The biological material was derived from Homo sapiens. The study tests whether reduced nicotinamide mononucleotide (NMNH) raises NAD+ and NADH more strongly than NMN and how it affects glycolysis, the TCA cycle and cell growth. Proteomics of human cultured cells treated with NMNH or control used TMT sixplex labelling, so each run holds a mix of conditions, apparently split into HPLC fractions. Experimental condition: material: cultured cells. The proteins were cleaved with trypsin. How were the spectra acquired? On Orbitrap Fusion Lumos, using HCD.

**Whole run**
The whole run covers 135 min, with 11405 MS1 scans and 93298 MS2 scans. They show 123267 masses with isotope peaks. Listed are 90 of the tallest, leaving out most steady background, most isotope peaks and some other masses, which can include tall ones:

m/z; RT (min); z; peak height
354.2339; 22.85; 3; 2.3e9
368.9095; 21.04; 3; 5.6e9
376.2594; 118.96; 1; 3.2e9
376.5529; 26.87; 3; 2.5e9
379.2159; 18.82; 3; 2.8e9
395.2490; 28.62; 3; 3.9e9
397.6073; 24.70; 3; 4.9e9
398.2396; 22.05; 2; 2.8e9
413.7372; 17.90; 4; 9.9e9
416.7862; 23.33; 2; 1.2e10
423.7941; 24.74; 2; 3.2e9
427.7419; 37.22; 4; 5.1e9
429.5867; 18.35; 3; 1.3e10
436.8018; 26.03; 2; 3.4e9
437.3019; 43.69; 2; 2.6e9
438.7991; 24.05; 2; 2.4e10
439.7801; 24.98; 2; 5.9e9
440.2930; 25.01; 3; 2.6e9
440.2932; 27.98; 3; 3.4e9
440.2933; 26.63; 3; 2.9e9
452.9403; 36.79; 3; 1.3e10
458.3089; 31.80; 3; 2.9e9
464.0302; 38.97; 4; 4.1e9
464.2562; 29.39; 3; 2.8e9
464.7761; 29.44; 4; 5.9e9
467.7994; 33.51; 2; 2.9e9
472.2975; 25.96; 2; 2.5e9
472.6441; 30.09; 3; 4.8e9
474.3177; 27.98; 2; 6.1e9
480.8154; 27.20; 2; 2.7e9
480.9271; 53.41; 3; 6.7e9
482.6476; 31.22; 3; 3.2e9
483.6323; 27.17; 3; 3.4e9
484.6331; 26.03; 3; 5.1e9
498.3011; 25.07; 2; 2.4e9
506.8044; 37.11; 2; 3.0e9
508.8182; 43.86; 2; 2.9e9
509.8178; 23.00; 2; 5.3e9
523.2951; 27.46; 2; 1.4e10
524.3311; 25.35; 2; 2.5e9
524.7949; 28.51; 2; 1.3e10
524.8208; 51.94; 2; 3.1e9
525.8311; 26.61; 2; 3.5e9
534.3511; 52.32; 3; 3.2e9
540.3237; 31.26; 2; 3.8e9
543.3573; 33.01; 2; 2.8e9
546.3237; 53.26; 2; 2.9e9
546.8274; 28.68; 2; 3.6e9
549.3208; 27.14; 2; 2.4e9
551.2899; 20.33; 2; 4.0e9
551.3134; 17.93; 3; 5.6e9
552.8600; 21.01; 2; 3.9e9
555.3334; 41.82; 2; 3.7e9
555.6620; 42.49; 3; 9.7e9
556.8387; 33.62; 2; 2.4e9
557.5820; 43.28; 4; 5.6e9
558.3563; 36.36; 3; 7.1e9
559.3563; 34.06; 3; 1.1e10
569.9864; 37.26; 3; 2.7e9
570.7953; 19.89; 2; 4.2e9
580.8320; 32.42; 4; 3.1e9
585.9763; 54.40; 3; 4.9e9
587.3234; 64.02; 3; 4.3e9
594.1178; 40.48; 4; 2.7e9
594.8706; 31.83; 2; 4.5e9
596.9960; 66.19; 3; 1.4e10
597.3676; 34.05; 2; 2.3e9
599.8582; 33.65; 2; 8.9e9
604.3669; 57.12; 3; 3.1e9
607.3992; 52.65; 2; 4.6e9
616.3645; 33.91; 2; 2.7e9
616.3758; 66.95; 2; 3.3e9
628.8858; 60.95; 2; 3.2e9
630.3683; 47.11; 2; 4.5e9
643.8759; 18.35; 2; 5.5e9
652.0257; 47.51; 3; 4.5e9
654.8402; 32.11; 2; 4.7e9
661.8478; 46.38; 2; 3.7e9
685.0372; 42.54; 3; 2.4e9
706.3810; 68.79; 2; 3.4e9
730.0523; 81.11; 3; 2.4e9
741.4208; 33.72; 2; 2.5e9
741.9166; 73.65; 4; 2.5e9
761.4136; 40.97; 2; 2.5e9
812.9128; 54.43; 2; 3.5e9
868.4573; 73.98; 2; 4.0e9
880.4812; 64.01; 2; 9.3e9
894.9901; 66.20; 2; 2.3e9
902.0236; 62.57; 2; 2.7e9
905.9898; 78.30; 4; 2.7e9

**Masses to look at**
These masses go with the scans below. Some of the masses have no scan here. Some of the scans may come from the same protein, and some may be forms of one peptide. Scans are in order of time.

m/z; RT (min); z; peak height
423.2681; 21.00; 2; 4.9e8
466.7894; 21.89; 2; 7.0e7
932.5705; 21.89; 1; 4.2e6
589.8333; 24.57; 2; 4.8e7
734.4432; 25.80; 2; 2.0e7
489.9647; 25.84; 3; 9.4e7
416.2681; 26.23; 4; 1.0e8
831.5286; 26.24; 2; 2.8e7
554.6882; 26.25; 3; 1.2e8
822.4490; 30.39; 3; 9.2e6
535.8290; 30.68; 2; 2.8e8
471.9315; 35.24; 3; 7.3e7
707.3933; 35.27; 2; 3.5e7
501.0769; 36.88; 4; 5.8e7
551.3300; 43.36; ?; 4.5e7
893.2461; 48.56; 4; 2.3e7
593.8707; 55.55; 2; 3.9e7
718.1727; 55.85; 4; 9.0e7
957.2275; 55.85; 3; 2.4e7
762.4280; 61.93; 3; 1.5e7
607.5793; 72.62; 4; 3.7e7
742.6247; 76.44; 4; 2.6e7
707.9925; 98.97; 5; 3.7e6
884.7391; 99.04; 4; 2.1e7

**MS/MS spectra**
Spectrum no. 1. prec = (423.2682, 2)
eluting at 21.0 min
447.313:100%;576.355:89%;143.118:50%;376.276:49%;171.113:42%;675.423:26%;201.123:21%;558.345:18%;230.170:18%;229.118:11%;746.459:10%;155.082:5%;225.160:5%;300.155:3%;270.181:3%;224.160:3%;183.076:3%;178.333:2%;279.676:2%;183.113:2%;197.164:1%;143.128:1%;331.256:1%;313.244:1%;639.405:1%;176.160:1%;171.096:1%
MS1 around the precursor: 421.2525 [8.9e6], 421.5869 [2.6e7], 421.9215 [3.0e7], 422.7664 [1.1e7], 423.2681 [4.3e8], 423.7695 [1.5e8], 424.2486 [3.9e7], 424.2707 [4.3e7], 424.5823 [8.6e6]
Candidates, best first:
#1 [TMT6plex]-GVLTGAV (prob. 60%)
#2 something else (prob. 40%)
Annotation: y2-H2O at 171.113, b5-H2O at 639.405, cleaved tag at 230.170

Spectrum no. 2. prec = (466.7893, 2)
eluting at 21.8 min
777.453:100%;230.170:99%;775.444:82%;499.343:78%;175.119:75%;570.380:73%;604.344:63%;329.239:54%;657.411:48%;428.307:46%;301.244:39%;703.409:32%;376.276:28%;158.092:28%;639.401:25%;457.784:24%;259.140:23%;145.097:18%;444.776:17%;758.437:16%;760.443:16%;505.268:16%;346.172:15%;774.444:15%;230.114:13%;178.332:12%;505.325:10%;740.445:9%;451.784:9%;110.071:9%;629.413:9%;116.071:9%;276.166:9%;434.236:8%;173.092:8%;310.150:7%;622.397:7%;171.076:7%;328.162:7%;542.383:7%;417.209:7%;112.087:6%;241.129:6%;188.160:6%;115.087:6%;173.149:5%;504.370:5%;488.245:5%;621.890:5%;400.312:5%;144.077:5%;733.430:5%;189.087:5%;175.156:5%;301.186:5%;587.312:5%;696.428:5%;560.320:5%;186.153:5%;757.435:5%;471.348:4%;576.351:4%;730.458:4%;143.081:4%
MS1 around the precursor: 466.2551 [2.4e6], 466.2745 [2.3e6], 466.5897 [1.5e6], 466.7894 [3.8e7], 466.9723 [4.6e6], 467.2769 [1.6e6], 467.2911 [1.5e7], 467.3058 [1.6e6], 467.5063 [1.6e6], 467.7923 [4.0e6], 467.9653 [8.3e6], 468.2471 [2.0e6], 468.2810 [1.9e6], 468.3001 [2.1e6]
Candidates, best first:
#1 [TMT6plex]-VVAASTR (prob. 99%)
Annotation: y1 at 175.119, y2 at 276.166, y4 at 434.236, y5 at 505.268, y6 at 604.344, b1 at 329.239, b2 at 428.307, b3 at 499.343, b4 at 570.380, b5 at 657.411, y1-NH3 at 158.092, y2-NH3 at 259.140, y3-NH3 at 346.172, y4-NH3 at 417.209, y5-NH3 at 488.245, y6-NH3 at 587.312, b5-H2O at 639.401, b6-H2O at 740.445, a1 at 301.244, a2 at 400.312, a3 at 471.348, a4 at 542.383, a5 at 629.413, p-H2O++ at 457.784, int AA-CO at 115.087, int AA at 143.081, int ST-H2O at 171.076, int ST at 189.087, int AAS at 230.114, Imm-R-NH3 at 112.087, cleaved tag at 230.170

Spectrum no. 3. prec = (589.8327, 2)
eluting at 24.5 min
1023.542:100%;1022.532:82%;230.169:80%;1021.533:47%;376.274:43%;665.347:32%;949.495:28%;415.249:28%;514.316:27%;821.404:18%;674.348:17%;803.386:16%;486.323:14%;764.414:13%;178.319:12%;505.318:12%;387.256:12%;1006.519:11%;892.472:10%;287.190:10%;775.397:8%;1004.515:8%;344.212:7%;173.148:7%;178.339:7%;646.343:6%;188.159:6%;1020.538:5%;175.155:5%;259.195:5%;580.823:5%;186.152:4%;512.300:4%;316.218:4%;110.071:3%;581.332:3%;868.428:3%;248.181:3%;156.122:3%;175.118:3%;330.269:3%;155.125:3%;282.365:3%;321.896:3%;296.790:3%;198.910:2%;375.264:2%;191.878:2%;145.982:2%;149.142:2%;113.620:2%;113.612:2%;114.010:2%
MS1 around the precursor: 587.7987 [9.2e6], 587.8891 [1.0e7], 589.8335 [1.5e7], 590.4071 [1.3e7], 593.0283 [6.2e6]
Candidates, best first:
#1 [TMT6plex]-GGAVC[Carbamidomethyl]EK[TMT6plex] (prob. 99%)
Annotation: y1 at 376.274, y2 at 505.318, y3 at 665.347, y4 at 764.414, y6 at 892.472, b1 at 287.190, b2 at 344.212, b3 at 415.249, b4 at 514.316, b5 at 674.348, b6 at 803.386, a1 at 259.195, a2 at 316.218, a3 at 387.256, a4 at 486.323, a6 at 775.397, p-H2O++ at 580.823, cleaved tag at 230.169

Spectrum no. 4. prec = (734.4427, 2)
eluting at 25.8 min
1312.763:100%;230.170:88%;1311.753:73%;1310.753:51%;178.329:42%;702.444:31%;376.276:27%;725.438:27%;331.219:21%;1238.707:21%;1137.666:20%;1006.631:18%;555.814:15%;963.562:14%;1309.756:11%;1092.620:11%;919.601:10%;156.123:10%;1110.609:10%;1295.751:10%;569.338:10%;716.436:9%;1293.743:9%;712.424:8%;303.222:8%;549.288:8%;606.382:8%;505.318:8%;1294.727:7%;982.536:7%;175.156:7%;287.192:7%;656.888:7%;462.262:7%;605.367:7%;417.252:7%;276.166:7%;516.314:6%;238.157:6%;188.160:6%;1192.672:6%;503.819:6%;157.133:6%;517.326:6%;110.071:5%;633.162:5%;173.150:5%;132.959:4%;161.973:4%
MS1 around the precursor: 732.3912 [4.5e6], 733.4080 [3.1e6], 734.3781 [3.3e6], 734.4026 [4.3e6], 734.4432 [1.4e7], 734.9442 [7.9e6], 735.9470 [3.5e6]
Candidates, best first:
#1 [TMT6plex]-TMSGK[TMT6plex]EK[TMT6plex] (prob. 98%)
Annotation: y1 at 376.276, y2 at 505.318, y4 at 919.601, y5 at 1006.631, y5++ at 503.819, y6 at 1137.666, y6++ at 569.338, b1 at 331.219, b2 at 462.262, b3 at 549.288, b5 at 963.562, b6 at 1092.620, a1 at 303.222, p-H2O++ at 725.438, cleaved tag at 230.170

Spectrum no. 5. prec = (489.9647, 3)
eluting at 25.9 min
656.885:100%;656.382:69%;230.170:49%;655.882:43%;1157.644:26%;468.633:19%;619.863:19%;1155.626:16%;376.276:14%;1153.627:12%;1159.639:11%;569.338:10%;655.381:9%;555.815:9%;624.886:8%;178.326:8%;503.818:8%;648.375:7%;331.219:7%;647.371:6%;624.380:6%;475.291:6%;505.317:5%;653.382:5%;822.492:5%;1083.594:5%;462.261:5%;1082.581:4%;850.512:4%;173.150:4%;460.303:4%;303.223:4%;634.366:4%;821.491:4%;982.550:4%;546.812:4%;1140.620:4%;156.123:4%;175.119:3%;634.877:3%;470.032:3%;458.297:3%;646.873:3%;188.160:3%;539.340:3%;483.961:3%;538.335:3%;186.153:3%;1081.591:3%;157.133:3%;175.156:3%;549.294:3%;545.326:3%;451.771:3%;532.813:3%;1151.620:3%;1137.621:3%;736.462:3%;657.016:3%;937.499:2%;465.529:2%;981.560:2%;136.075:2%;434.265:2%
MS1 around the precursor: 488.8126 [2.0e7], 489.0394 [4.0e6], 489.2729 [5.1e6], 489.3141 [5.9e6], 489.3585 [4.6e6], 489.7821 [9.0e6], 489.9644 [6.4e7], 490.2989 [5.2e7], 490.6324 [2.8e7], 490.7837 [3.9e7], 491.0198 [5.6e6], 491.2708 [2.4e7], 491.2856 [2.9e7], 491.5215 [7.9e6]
The same neutral mass as scan 4, in a different charge state and at about the same time. Recurring here: that scan's b1, b2, b3, y1, y2, y5++ and y6++.
Candidates, best first:
#1 [TMT6plex]-TMSGK[TMT6plex]EK[TMT6plex] (prob. 90%)
Annotation: y1 at 376.276, y2 at 505.317, y4++ at 460.303, y5++ at 503.818, y6++ at 569.338, b1 at 331.219, b2 at 462.261, b3 at 549.294, b6++ at 546.812, a1 at 303.223, a2 at 434.265, p-H2O+++ at 483.961, cleaved tag at 230.170

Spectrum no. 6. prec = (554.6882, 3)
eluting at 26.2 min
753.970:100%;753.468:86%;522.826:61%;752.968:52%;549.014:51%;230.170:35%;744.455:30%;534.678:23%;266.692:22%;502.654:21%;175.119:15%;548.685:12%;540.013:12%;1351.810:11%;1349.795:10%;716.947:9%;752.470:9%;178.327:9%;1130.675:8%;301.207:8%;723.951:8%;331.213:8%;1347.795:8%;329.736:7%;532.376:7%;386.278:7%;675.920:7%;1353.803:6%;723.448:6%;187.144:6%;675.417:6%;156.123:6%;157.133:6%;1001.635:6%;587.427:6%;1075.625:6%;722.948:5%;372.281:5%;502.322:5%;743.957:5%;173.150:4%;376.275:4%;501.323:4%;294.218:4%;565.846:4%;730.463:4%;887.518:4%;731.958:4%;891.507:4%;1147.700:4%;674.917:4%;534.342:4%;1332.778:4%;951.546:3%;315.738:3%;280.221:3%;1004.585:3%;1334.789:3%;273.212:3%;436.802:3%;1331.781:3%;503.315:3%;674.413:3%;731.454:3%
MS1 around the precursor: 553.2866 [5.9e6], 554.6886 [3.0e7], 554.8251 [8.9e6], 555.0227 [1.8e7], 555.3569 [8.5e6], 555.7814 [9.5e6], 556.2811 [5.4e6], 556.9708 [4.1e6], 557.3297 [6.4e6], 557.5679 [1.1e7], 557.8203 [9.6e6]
Candidates, best first:
#1 [TMT6plex]-K[TMT6plex]ALTEEK[TMT6plex]R (prob. 99%)
Annotation: y1 at 175.119, y2 at 532.376, y2++ at 266.692, y3++ at 331.213, y5 at 891.507, y6 at 1004.585, y7 at 1075.625, b1 at 587.427, b1++ at 294.218, b2++ at 329.736, b3++ at 386.278, b4++ at 436.802, b5 at 1001.635, b5++ at 501.323, b6 at 1130.675, b6++ at 565.846, p-H2O+++ at 548.685, p-NH3+++ at 549.014, cleaved tag at 230.170

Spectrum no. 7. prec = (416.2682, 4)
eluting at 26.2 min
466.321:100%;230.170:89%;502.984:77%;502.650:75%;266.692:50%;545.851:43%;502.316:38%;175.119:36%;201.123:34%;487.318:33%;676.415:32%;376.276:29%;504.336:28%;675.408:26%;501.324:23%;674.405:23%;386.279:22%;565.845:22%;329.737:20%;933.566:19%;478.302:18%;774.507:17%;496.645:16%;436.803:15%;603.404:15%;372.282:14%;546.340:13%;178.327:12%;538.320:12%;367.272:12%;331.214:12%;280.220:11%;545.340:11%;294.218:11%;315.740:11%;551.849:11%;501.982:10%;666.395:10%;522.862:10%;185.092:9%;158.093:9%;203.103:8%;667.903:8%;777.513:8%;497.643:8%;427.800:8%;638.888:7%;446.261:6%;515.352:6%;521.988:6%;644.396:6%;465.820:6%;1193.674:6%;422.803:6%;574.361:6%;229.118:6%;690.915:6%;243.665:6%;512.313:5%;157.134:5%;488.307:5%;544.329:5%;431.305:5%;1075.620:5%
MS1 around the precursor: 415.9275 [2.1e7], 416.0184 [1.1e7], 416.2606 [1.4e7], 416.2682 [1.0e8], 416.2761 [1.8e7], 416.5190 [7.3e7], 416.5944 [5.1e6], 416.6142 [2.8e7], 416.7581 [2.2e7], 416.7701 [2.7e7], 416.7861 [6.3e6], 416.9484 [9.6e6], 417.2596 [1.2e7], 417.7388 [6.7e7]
Same neutral mass as scan 6, in a different charge state and at about the same time. Recurring here: that scan's b2++, b3++, b4++, b5++, b6++, y1, y2++ and y3++.
Candidates, best first:
#1 [TMT6plex]-K[TMT6plex]ALTEEK[TMT6plex]R (prob. 99%)
Annotation: y1 at 175.119, y2++ at 266.692, y3++ at 331.214, y5++ at 446.261, y7++ at 538.320, b1++ at 294.218, b2++ at 329.737, b3++ at 386.279, b4++ at 436.803, b5++ at 501.324, b6++ at 565.845, y1-NH3 at 158.093, y2-NH3 at 515.352, y3-NH3 at 644.396, b4-H2O++ at 427.800, cleaved tag at 230.170

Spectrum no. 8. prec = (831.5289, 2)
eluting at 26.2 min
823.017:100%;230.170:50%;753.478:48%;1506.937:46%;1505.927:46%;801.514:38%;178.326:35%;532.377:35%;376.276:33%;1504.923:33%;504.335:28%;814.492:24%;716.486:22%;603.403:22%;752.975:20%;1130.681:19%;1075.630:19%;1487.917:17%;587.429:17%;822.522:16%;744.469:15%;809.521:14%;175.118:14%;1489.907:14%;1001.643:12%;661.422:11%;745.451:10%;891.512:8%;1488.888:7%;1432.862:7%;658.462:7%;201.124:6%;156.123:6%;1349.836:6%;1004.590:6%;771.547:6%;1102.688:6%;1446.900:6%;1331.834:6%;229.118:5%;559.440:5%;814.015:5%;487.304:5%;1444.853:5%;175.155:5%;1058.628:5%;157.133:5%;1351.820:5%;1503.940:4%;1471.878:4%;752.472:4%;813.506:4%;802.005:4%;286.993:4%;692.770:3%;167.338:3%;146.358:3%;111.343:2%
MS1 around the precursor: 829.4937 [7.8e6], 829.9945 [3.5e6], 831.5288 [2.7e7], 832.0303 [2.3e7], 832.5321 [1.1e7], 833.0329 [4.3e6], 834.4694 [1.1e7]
The same neutral mass as scan 6, in a different charge state and at about the same time. Recurring here: scan 6's b1, b5, b6, y1, y2, y5, y6 and y7.
Candidates, best first:
#1 [TMT6plex]-K[TMT6plex]ALTEEK[TMT6plex]R (prob. 98%)
Annotation: y1 at 175.118, y2 at 532.377, y3 at 661.422, y5 at 891.512, y6 at 1004.590, y7 at 1075.630, b1 at 587.429, b2 at 658.462, b3 at 771.547, b5 at 1001.643, b6 at 1130.681, b7 at 1487.917, b7++ at 744.469, a1 at 559.440, a6 at 1102.688, p-H2O++ at 822.522, p-NH3++ at 823.017, cleaved tag at 230.170

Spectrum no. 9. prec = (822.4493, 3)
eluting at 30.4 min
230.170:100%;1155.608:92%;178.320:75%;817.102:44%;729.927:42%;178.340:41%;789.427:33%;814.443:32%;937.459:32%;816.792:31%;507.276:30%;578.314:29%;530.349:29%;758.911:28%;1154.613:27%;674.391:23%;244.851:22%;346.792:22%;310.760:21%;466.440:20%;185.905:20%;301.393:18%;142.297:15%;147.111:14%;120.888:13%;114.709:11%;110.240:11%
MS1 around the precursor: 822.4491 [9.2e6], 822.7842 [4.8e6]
Candidates, best first:
#1 [TMT6plex]-GGYAGSSQAPNK[TMT6plex]SAGSGPGK[TMT6plex] (prob. 90%)
Annotation: y3 at 530.349, b3 at 507.276, b4 at 578.314, b8 at 937.459, cleaved tag at 230.170

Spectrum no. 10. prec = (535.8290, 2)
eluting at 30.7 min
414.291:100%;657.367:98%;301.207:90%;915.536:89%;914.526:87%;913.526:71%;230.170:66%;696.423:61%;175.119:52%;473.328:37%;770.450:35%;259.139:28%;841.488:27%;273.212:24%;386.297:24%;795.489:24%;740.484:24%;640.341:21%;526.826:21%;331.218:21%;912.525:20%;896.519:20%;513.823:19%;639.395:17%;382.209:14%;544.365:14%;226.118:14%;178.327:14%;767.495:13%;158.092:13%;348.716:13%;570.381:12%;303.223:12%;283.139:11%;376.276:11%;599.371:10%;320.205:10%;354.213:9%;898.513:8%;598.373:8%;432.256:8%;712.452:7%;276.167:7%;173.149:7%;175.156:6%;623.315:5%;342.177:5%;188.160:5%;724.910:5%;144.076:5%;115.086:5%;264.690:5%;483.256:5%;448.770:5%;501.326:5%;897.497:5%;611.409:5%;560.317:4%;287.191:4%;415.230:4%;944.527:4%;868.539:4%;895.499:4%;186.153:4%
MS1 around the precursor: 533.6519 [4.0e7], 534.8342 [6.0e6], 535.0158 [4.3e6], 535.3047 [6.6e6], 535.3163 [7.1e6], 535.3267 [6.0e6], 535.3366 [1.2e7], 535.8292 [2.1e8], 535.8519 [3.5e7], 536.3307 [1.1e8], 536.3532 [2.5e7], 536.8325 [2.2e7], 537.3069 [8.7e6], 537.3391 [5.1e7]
Candidates, best first:
#1 [TMT6plex]-AIPQGVTR (prob. 99%)
Annotation: y1 at 175.119, y2 at 276.167, y4 at 432.256, y5 at 560.317, y6 at 657.367, y7 at 770.450, b1 at 301.207, b2 at 414.291, b5 at 696.423, b6 at 795.489, y1-NH3 at 158.092, y2-NH3 at 259.139, y4-NH3 at 415.230, y6-NH3 at 640.341, a1 at 273.212, a2 at 386.297, a6 at 767.495, p-H2O++ at 526.826, int PQ at 226.118, int PQG at 283.139, int PQGV at 382.209, int PQGVT at 483.256, cleaved tag at 230.170

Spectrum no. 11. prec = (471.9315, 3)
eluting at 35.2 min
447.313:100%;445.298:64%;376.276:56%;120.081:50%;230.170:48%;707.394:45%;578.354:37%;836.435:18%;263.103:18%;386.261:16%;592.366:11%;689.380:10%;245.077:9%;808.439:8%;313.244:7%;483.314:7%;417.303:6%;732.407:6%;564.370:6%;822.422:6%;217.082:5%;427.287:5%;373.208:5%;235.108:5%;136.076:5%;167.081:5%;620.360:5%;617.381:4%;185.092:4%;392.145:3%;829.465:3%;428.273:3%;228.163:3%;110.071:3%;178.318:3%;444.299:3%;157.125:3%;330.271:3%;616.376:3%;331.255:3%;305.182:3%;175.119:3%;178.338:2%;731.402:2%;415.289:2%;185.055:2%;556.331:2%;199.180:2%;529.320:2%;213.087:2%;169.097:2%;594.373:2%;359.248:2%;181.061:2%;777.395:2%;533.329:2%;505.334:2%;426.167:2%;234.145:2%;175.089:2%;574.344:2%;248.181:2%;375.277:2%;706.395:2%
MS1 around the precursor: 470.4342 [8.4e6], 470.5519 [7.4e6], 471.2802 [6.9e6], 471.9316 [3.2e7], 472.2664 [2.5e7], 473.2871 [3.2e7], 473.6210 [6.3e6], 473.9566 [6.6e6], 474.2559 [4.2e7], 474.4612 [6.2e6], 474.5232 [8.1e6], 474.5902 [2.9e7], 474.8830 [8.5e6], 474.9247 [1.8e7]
Candidates, best first:
#1 SK[TMT6plex]FDEMAK[TMT6plex] (prob. 99%)
Annotation: y1 at 376.276, y2 at 447.313, y3 at 578.354, y5 at 822.422, b2 at 445.298, b3 at 592.366, b4 at 707.394, b5 at 836.435, y1-NH3 at 359.248, b2-H2O at 427.287, b2-NH3 at 428.273, b4-H2O at 689.380, a2 at 417.303, a3 at 564.370, a5 at 808.439, int DE-CO at 217.082, int FD-CO at 235.108, int DE at 245.077, int FD at 263.103, int FDE at 392.145, int K[TMT6plex]F at 505.334, int K[TMT6plex]FD at 620.360, Imm-F at 120.081, cleaved tag at 230.170

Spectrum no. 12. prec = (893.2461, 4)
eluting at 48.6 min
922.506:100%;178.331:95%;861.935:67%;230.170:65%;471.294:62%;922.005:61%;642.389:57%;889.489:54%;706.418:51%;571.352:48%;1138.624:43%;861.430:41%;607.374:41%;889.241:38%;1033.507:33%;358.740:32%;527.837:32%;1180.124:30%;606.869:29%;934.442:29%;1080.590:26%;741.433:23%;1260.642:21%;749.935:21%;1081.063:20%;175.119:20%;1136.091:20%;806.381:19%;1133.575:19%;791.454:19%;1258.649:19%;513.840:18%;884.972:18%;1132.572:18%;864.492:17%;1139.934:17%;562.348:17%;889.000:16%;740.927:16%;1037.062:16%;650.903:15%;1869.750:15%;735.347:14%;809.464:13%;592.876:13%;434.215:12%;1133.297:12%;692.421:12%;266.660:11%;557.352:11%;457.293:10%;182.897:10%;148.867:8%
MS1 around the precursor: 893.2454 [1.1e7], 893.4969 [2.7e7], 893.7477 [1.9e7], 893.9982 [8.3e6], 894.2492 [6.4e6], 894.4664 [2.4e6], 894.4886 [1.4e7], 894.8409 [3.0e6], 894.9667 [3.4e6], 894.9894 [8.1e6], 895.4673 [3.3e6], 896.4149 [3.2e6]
Candidates, best first:
#1 [TMT6plex]-EK[TMT6plex]PQISAAQSTQPQK[TMT6plex]QVVQATAEQMR (prob. 99%)
Annotation: y1 at 175.119, y3 at 434.215, y6 at 735.347, y7 at 806.381, y8 at 934.442, y9 at 1033.507, y10 at 1132.572, y11 at 1260.642, y14++ at 922.005, y21++ at 1258.649, b2++ at 358.740, b4++ at 471.294, b5++ at 527.837, b6++ at 571.352, b7++ at 606.869, b8++ at 642.389, b9++ at 706.418, b10++ at 749.935, b12++ at 864.492, b6-H2O++ at 562.348, b10-H2O++ at 740.927, b11-H2O++ at 791.454, p-NH3++++ at 889.000, cleaved tag at 230.170, b7++ 13C at 607.374, b10-H2O++ 13C at 741.433, y14++ 13C at 922.506, y10 13C at 1133.575

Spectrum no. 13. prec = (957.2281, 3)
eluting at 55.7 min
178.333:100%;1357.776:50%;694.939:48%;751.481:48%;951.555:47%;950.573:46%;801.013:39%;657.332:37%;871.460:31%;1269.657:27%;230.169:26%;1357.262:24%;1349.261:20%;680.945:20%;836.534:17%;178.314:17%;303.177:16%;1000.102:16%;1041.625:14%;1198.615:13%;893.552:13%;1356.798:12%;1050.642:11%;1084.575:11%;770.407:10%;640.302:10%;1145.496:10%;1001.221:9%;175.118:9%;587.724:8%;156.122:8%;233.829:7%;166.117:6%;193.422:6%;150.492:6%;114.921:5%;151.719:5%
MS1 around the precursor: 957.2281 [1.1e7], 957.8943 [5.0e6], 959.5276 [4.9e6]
Candidates, best first:
#1 [TMT6plex]-DK[TMT6plex]LK[TMT6plex]SELVANNVTLPAGEQR (prob. 99%)
Annotation: y1 at 175.118, y2 at 303.177, y6 at 657.332, y7 at 770.407, y8 at 871.460, y10 at 1084.575, y11 at 1198.615, y12 at 1269.657, b6++ at 694.939, b7++ at 751.481, b8++ at 801.013, b9++ at 836.534, b10++ at 893.552, b11++ at 950.573, b12++ at 1000.102, b13++ at 1050.642, y6-NH3 at 640.302, b13-H2O++ at 1041.625, p-NH3+++ at 951.555, cleaved tag at 230.169

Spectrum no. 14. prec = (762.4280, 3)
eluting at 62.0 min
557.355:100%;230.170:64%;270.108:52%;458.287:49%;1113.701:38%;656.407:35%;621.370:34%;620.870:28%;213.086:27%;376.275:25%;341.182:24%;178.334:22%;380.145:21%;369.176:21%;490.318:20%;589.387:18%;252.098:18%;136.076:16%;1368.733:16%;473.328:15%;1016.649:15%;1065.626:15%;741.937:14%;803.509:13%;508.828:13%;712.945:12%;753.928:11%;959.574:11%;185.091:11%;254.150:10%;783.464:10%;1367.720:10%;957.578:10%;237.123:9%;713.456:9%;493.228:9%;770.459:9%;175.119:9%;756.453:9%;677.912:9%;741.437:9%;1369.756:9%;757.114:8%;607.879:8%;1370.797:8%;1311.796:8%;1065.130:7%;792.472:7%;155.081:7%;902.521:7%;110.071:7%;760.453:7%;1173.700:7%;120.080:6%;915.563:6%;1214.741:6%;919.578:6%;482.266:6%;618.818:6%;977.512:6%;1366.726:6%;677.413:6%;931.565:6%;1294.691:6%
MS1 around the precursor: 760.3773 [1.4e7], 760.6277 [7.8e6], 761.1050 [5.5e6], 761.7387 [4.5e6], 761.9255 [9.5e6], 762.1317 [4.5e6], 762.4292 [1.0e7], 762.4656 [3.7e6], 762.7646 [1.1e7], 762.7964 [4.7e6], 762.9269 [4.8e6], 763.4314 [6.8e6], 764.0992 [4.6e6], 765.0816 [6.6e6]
Candidates, best first:
#1 DPGVITYDLPTPPGEK[TMT6plex]K[TMT6plex] (prob. 99%)
Annotation: y1 at 376.275, y5 at 1016.649, y5++ at 508.828, y6 at 1113.701, y6++ at 557.355, y7 at 1214.741, y7++ at 607.879, y8 at 1311.796, y8++ at 656.407, y9++ at 712.945, y10++ at 770.459, y12++ at 902.521, b2 at 213.086, b3 at 270.108, b4 at 369.176, b3-H2O at 252.098, a2 at 185.091, a4 at 341.182, int PG at 155.081, int PGV at 254.150, int TYD at 380.145, int ITYD at 493.228, Imm-Y at 136.076, cleaved tag at 230.170

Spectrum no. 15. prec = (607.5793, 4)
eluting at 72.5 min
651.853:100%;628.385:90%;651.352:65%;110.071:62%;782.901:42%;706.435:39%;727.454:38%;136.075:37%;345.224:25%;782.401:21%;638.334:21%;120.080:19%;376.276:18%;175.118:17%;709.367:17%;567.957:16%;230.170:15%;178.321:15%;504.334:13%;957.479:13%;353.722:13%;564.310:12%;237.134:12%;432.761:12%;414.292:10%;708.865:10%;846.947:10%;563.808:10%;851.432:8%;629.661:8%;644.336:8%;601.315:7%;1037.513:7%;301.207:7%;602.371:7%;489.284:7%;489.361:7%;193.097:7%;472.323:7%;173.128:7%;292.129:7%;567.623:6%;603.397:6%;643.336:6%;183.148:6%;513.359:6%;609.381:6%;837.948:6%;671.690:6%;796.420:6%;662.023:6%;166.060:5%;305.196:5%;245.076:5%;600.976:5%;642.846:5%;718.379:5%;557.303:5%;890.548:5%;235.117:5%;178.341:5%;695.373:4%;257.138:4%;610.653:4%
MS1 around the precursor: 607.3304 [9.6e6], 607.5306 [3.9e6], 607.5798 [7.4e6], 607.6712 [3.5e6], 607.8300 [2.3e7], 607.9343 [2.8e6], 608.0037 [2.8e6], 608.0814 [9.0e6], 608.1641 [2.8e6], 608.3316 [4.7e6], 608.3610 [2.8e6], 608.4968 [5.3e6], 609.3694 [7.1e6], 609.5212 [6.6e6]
Candidates, best first:
#1 [TMT6plex]-AIVDVHFDPTTAFRAPDVAR (prob. 99%)
Annotation: y1 at 175.118, y3 at 345.224, y5 at 557.303, y12++ at 651.352, y13++ at 708.865, y14++ at 782.401, y15+++ at 567.623, b1 at 301.207, b2 at 414.292, b3 at 513.359, b4 at 628.385, b5 at 727.454, b6++ at 432.761, b8++ at 563.808, int VH at 237.134, Imm-H at 110.071, Imm-F at 120.080, cleaved tag at 230.170, b8++ 13C at 564.310, y12++ 13C at 651.853, y13++ 13C at 709.367

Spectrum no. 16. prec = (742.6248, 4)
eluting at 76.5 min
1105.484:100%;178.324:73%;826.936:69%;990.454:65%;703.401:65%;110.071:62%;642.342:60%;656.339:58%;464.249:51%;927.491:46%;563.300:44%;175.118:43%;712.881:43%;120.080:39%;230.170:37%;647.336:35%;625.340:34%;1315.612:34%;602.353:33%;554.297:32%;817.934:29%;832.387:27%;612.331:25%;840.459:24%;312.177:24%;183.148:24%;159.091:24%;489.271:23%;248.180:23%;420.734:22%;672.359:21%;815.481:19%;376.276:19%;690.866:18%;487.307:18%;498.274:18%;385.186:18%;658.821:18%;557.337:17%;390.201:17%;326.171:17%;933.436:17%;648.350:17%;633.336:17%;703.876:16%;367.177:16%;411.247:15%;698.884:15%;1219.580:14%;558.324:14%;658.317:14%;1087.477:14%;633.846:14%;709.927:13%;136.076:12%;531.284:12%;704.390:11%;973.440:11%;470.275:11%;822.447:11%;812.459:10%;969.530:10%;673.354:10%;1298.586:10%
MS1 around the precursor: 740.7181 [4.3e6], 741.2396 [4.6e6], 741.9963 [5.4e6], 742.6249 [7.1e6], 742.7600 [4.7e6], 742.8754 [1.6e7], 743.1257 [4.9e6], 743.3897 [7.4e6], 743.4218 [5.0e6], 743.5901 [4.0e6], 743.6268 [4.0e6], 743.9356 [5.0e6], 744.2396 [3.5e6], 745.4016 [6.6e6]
Candidates, best first:
#1 [TMT6plex]-C[Carbamidomethyl]VLTHSPTWIIDPIDGTC[Carbamidomethyl]NFVHR (prob. 99%)
Annotation: y1 at 175.118, y2 at 312.177, y3 at 411.247, y5 at 672.359, y6 at 832.387, y7 at 933.436, y8 at 990.454, y9 at 1105.484, y11 at 1315.612, y11++ at 658.317, b1 at 390.201, b2 at 489.271, b3 at 602.353, b4 at 703.401, b5 at 840.459, b5++ at 420.734, b6 at 927.491, b6++ at 464.249, b8++ at 563.300, b9++ at 656.339, b10++ at 712.881, b12++ at 826.936, y8-NH3 at 973.440, y9-H2O at 1087.477, y11-NH3 at 1298.586, b5-H2O at 822.447, b8-H2O++ at 554.297, b9-H2O++ at 647.336, b10-H2O++ at 703.876, b12-H2O++ at 817.934, a5 at 812.459, int IDP at 326.171, int PTW-H2O at 367.177, int PTW at 385.186, int PTWI at 498.274, Imm-H at 110.071, Imm-F at 120.080, Imm-W at 159.091, cleaved tag at 230.170, y11++ 13C at 658.821

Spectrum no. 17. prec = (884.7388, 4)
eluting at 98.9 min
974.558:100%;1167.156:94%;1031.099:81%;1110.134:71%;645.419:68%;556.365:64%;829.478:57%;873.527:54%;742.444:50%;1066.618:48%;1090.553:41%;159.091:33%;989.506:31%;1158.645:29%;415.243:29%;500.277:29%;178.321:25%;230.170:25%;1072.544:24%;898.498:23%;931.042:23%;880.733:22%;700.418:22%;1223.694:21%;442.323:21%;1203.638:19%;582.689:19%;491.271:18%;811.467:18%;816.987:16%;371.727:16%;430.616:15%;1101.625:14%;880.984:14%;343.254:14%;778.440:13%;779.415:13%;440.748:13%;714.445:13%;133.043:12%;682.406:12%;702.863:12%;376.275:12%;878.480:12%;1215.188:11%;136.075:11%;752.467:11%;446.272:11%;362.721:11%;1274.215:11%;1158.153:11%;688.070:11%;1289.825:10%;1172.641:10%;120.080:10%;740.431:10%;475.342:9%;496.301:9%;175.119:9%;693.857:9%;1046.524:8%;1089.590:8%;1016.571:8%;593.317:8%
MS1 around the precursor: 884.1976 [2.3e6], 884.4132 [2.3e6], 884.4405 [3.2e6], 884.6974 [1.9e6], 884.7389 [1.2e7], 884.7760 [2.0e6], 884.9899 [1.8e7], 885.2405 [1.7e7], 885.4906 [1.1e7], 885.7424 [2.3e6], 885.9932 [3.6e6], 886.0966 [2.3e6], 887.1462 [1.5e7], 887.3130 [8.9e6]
Candidates, best first:
#1 [TMT6plex]-LVNWSC[Carbamidomethyl]TLNSAISDIEVDK[TMT6plex]K[TMT6plex]ELTGR (prob. 99%)
Annotation: y1 at 175.119, y4 at 446.272, y7 at 1289.825, y7++ at 645.419, y7+++ at 430.616, y9++ at 752.467, y10++ at 816.987, y11++ at 873.527, y11+++ at 582.689, y12++ at 931.042, y13++ at 974.558, y14++ at 1031.099, y15++ at 1066.618, y16++ at 1110.134, y16+++ at 740.431, y17++ at 1167.156, y17+++ at 778.440, y18++ at 1223.694, y19++ at 1274.215, b1 at 343.254, b2 at 442.323, b3 at 556.365, b4 at 742.444, b5 at 829.478, b6 at 989.506, b7 at 1090.553, b8 at 1203.638, y16-NH3++ at 1101.625, y17-H2O++ at 1158.153, y17-NH3++ at 1158.645, y18-NH3++ at 1215.188, b5-H2O at 811.467, b7-H2O at 1072.544, a4 at 714.445, Imm-C(cam) at 133.043, Imm-W at 159.091, cleaved tag at 230.170

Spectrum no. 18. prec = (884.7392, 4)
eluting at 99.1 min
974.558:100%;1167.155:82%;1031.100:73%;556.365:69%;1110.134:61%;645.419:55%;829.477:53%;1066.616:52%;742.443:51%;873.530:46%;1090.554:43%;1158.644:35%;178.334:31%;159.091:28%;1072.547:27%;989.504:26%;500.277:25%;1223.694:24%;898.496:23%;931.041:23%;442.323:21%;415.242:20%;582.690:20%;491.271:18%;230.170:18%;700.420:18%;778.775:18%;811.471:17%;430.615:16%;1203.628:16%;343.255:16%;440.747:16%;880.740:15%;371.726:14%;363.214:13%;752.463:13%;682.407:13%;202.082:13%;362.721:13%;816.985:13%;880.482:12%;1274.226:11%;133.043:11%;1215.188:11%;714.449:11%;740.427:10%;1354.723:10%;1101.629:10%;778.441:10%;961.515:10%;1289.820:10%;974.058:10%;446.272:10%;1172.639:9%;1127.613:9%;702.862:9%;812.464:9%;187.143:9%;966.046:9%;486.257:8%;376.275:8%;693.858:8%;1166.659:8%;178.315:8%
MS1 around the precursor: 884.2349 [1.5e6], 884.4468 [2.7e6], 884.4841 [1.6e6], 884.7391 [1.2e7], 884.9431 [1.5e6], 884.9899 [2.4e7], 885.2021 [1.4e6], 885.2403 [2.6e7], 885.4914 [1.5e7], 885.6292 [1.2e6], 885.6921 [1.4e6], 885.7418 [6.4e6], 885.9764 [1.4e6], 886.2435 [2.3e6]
Same precursor as scan 17 and at about the same time. The peaks in common include scan 17's y14++, y15++, y16++, y16+++, y17++, y17+++, y18++ and y19++.
Candidates, best first:
#1 [TMT6plex]-LVNWSC[Carbamidomethyl]TLNSAISDIEVDK[TMT6plex]K[TMT6plex]ELTGR (prob. 99%)
Annotation: y4 at 446.272, y7 at 1289.820, y7++ at 645.419, y7+++ at 430.615, y9++ at 752.463, y10++ at 816.985, y11++ at 873.530, y11+++ at 582.690, y12++ at 931.041, y13++ at 974.558, y14++ at 1031.100, y15++ at 1066.616, y16++ at 1110.134, y16+++ at 740.427, y17++ at 1167.155, y17+++ at 778.441, y18++ at 1223.694, y19++ at 1274.226, b1 at 343.255, b2 at 442.323, b3 at 556.365, b4 at 742.443, b5 at 829.477, b6 at 989.504, b7 at 1090.554, b8 at 1203.628, y13-NH3++ at 966.046, y16-NH3++ at 1101.629, y17-NH3++ at 1158.644, y18-NH3++ at 1215.188, b5-H2O at 811.471, b7-H2O at 1072.547, a4 at 714.449, a6 at 961.515, p-NH3++++ at 880.482, int NS at 202.082, Imm-C(cam) at 133.043, Imm-W at 159.091, cleaved tag at 230.170, y17+++ 13C at 778.775, p-NH3++++ 13C at 880.740

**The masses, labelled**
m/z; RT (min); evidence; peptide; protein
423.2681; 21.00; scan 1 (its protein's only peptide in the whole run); [TMT6plex]-GVLTGAV (uncertain); DBX2, if the peptide is right (rests on one peptide)
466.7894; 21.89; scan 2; [TMT6plex]-VVAASTR; IMPA2 (or a close relative)
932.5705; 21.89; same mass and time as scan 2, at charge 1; [TMT6plex]-VVAASTR; IMPA2 (or a close relative)
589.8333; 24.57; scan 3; [TMT6plex]-GGAVC[Carbamidomethyl]EK[TMT6plex]; AGRN
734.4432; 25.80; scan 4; [TMT6plex]-TMSGK[TMT6plex]EK[TMT6plex]; HMGB3
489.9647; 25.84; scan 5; [TMT6plex]-TMSGK[TMT6plex]EK[TMT6plex]; HMGB3
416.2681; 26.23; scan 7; [TMT6plex]-K[TMT6plex]ALTEEK[TMT6plex]R; IMPA2
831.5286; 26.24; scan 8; [TMT6plex]-K[TMT6plex]ALTEEK[TMT6plex]R; IMPA2
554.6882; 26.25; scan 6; [TMT6plex]-K[TMT6plex]ALTEEK[TMT6plex]R; IMPA2
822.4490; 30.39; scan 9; [TMT6plex]-GGYAGSSQAPNK[TMT6plex]SAGSGPGK[TMT6plex]; UBAP2
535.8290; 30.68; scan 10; [TMT6plex]-AIPQGVTR; LARP4
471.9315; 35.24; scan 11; SK[TMT6plex]FDEMAK[TMT6plex]; HMGB3
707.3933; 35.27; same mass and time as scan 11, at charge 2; SK[TMT6plex]FDEMAK[TMT6plex]; HMGB3
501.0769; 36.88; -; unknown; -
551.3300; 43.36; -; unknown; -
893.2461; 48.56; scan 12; [TMT6plex]-EK[TMT6plex]PQISAAQSTQPQK[TMT6plex]QVVQATAEQMR; UBAP2
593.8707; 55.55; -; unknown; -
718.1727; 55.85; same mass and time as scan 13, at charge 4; [TMT6plex]-DK[TMT6plex]LK[TMT6plex]SELVANNVTLPAGEQR; TMPO
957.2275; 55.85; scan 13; [TMT6plex]-DK[TMT6plex]LK[TMT6plex]SELVANNVTLPAGEQR; TMPO
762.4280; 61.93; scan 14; DPGVITYDLPTPPGEK[TMT6plex]K[TMT6plex]; VARS1
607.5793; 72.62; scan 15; [TMT6plex]-AIVDVHFDPTTAFRAPDVAR; AGRN
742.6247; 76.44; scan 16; [TMT6plex]-C[Carbamidomethyl]VLTHSPTWIIDPIDGTC[Carbamidomethyl]NFVHR; IMPA2
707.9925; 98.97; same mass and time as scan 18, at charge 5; [TMT6plex]-LVNWSC[Carbamidomethyl]TLNSAISDIEVDK[TMT6plex]K[TMT6plex]ELTGR; VARS1
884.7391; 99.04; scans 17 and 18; [TMT6plex]-LVNWSC[Carbamidomethyl]TLNSAISDIEVDK[TMT6plex]K[TMT6plex]ELTGR; VARS1

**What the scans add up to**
- Scans 2, 6, 7, 8 and 16: 3 peptides of Inositol monophosphatase 2 (IMPA2, O14732). These scans cover residues 36-43, 90-112 and 261-267 of its 288 residues. 1 of the peptides could also come from a close relative.
- Scans 3 and 15: 2 peptides of Agrin (AGRN, O00468). These scans cover residues 1202-1221 and 1362-1368 of its 2068 residues.
- Scans 4, 5 and 11: 2 peptides of High mobility group protein B3 (HMGB3, O15347). These scans cover residues 51-65 of its 200 residues.
- Scans 9 and 12: 2 peptides of Ubiquitin-associated protein 2 (UBAP2, Q5T6F2). These scans cover residues 15-40 and 982-1001 of its 1119 residues.
- Scans 14, 17 and 18: 2 peptides of Valine--tRNA ligase (VARS1, P26640). These scans cover residues 274-290 and 474-498 of its 1264 residues.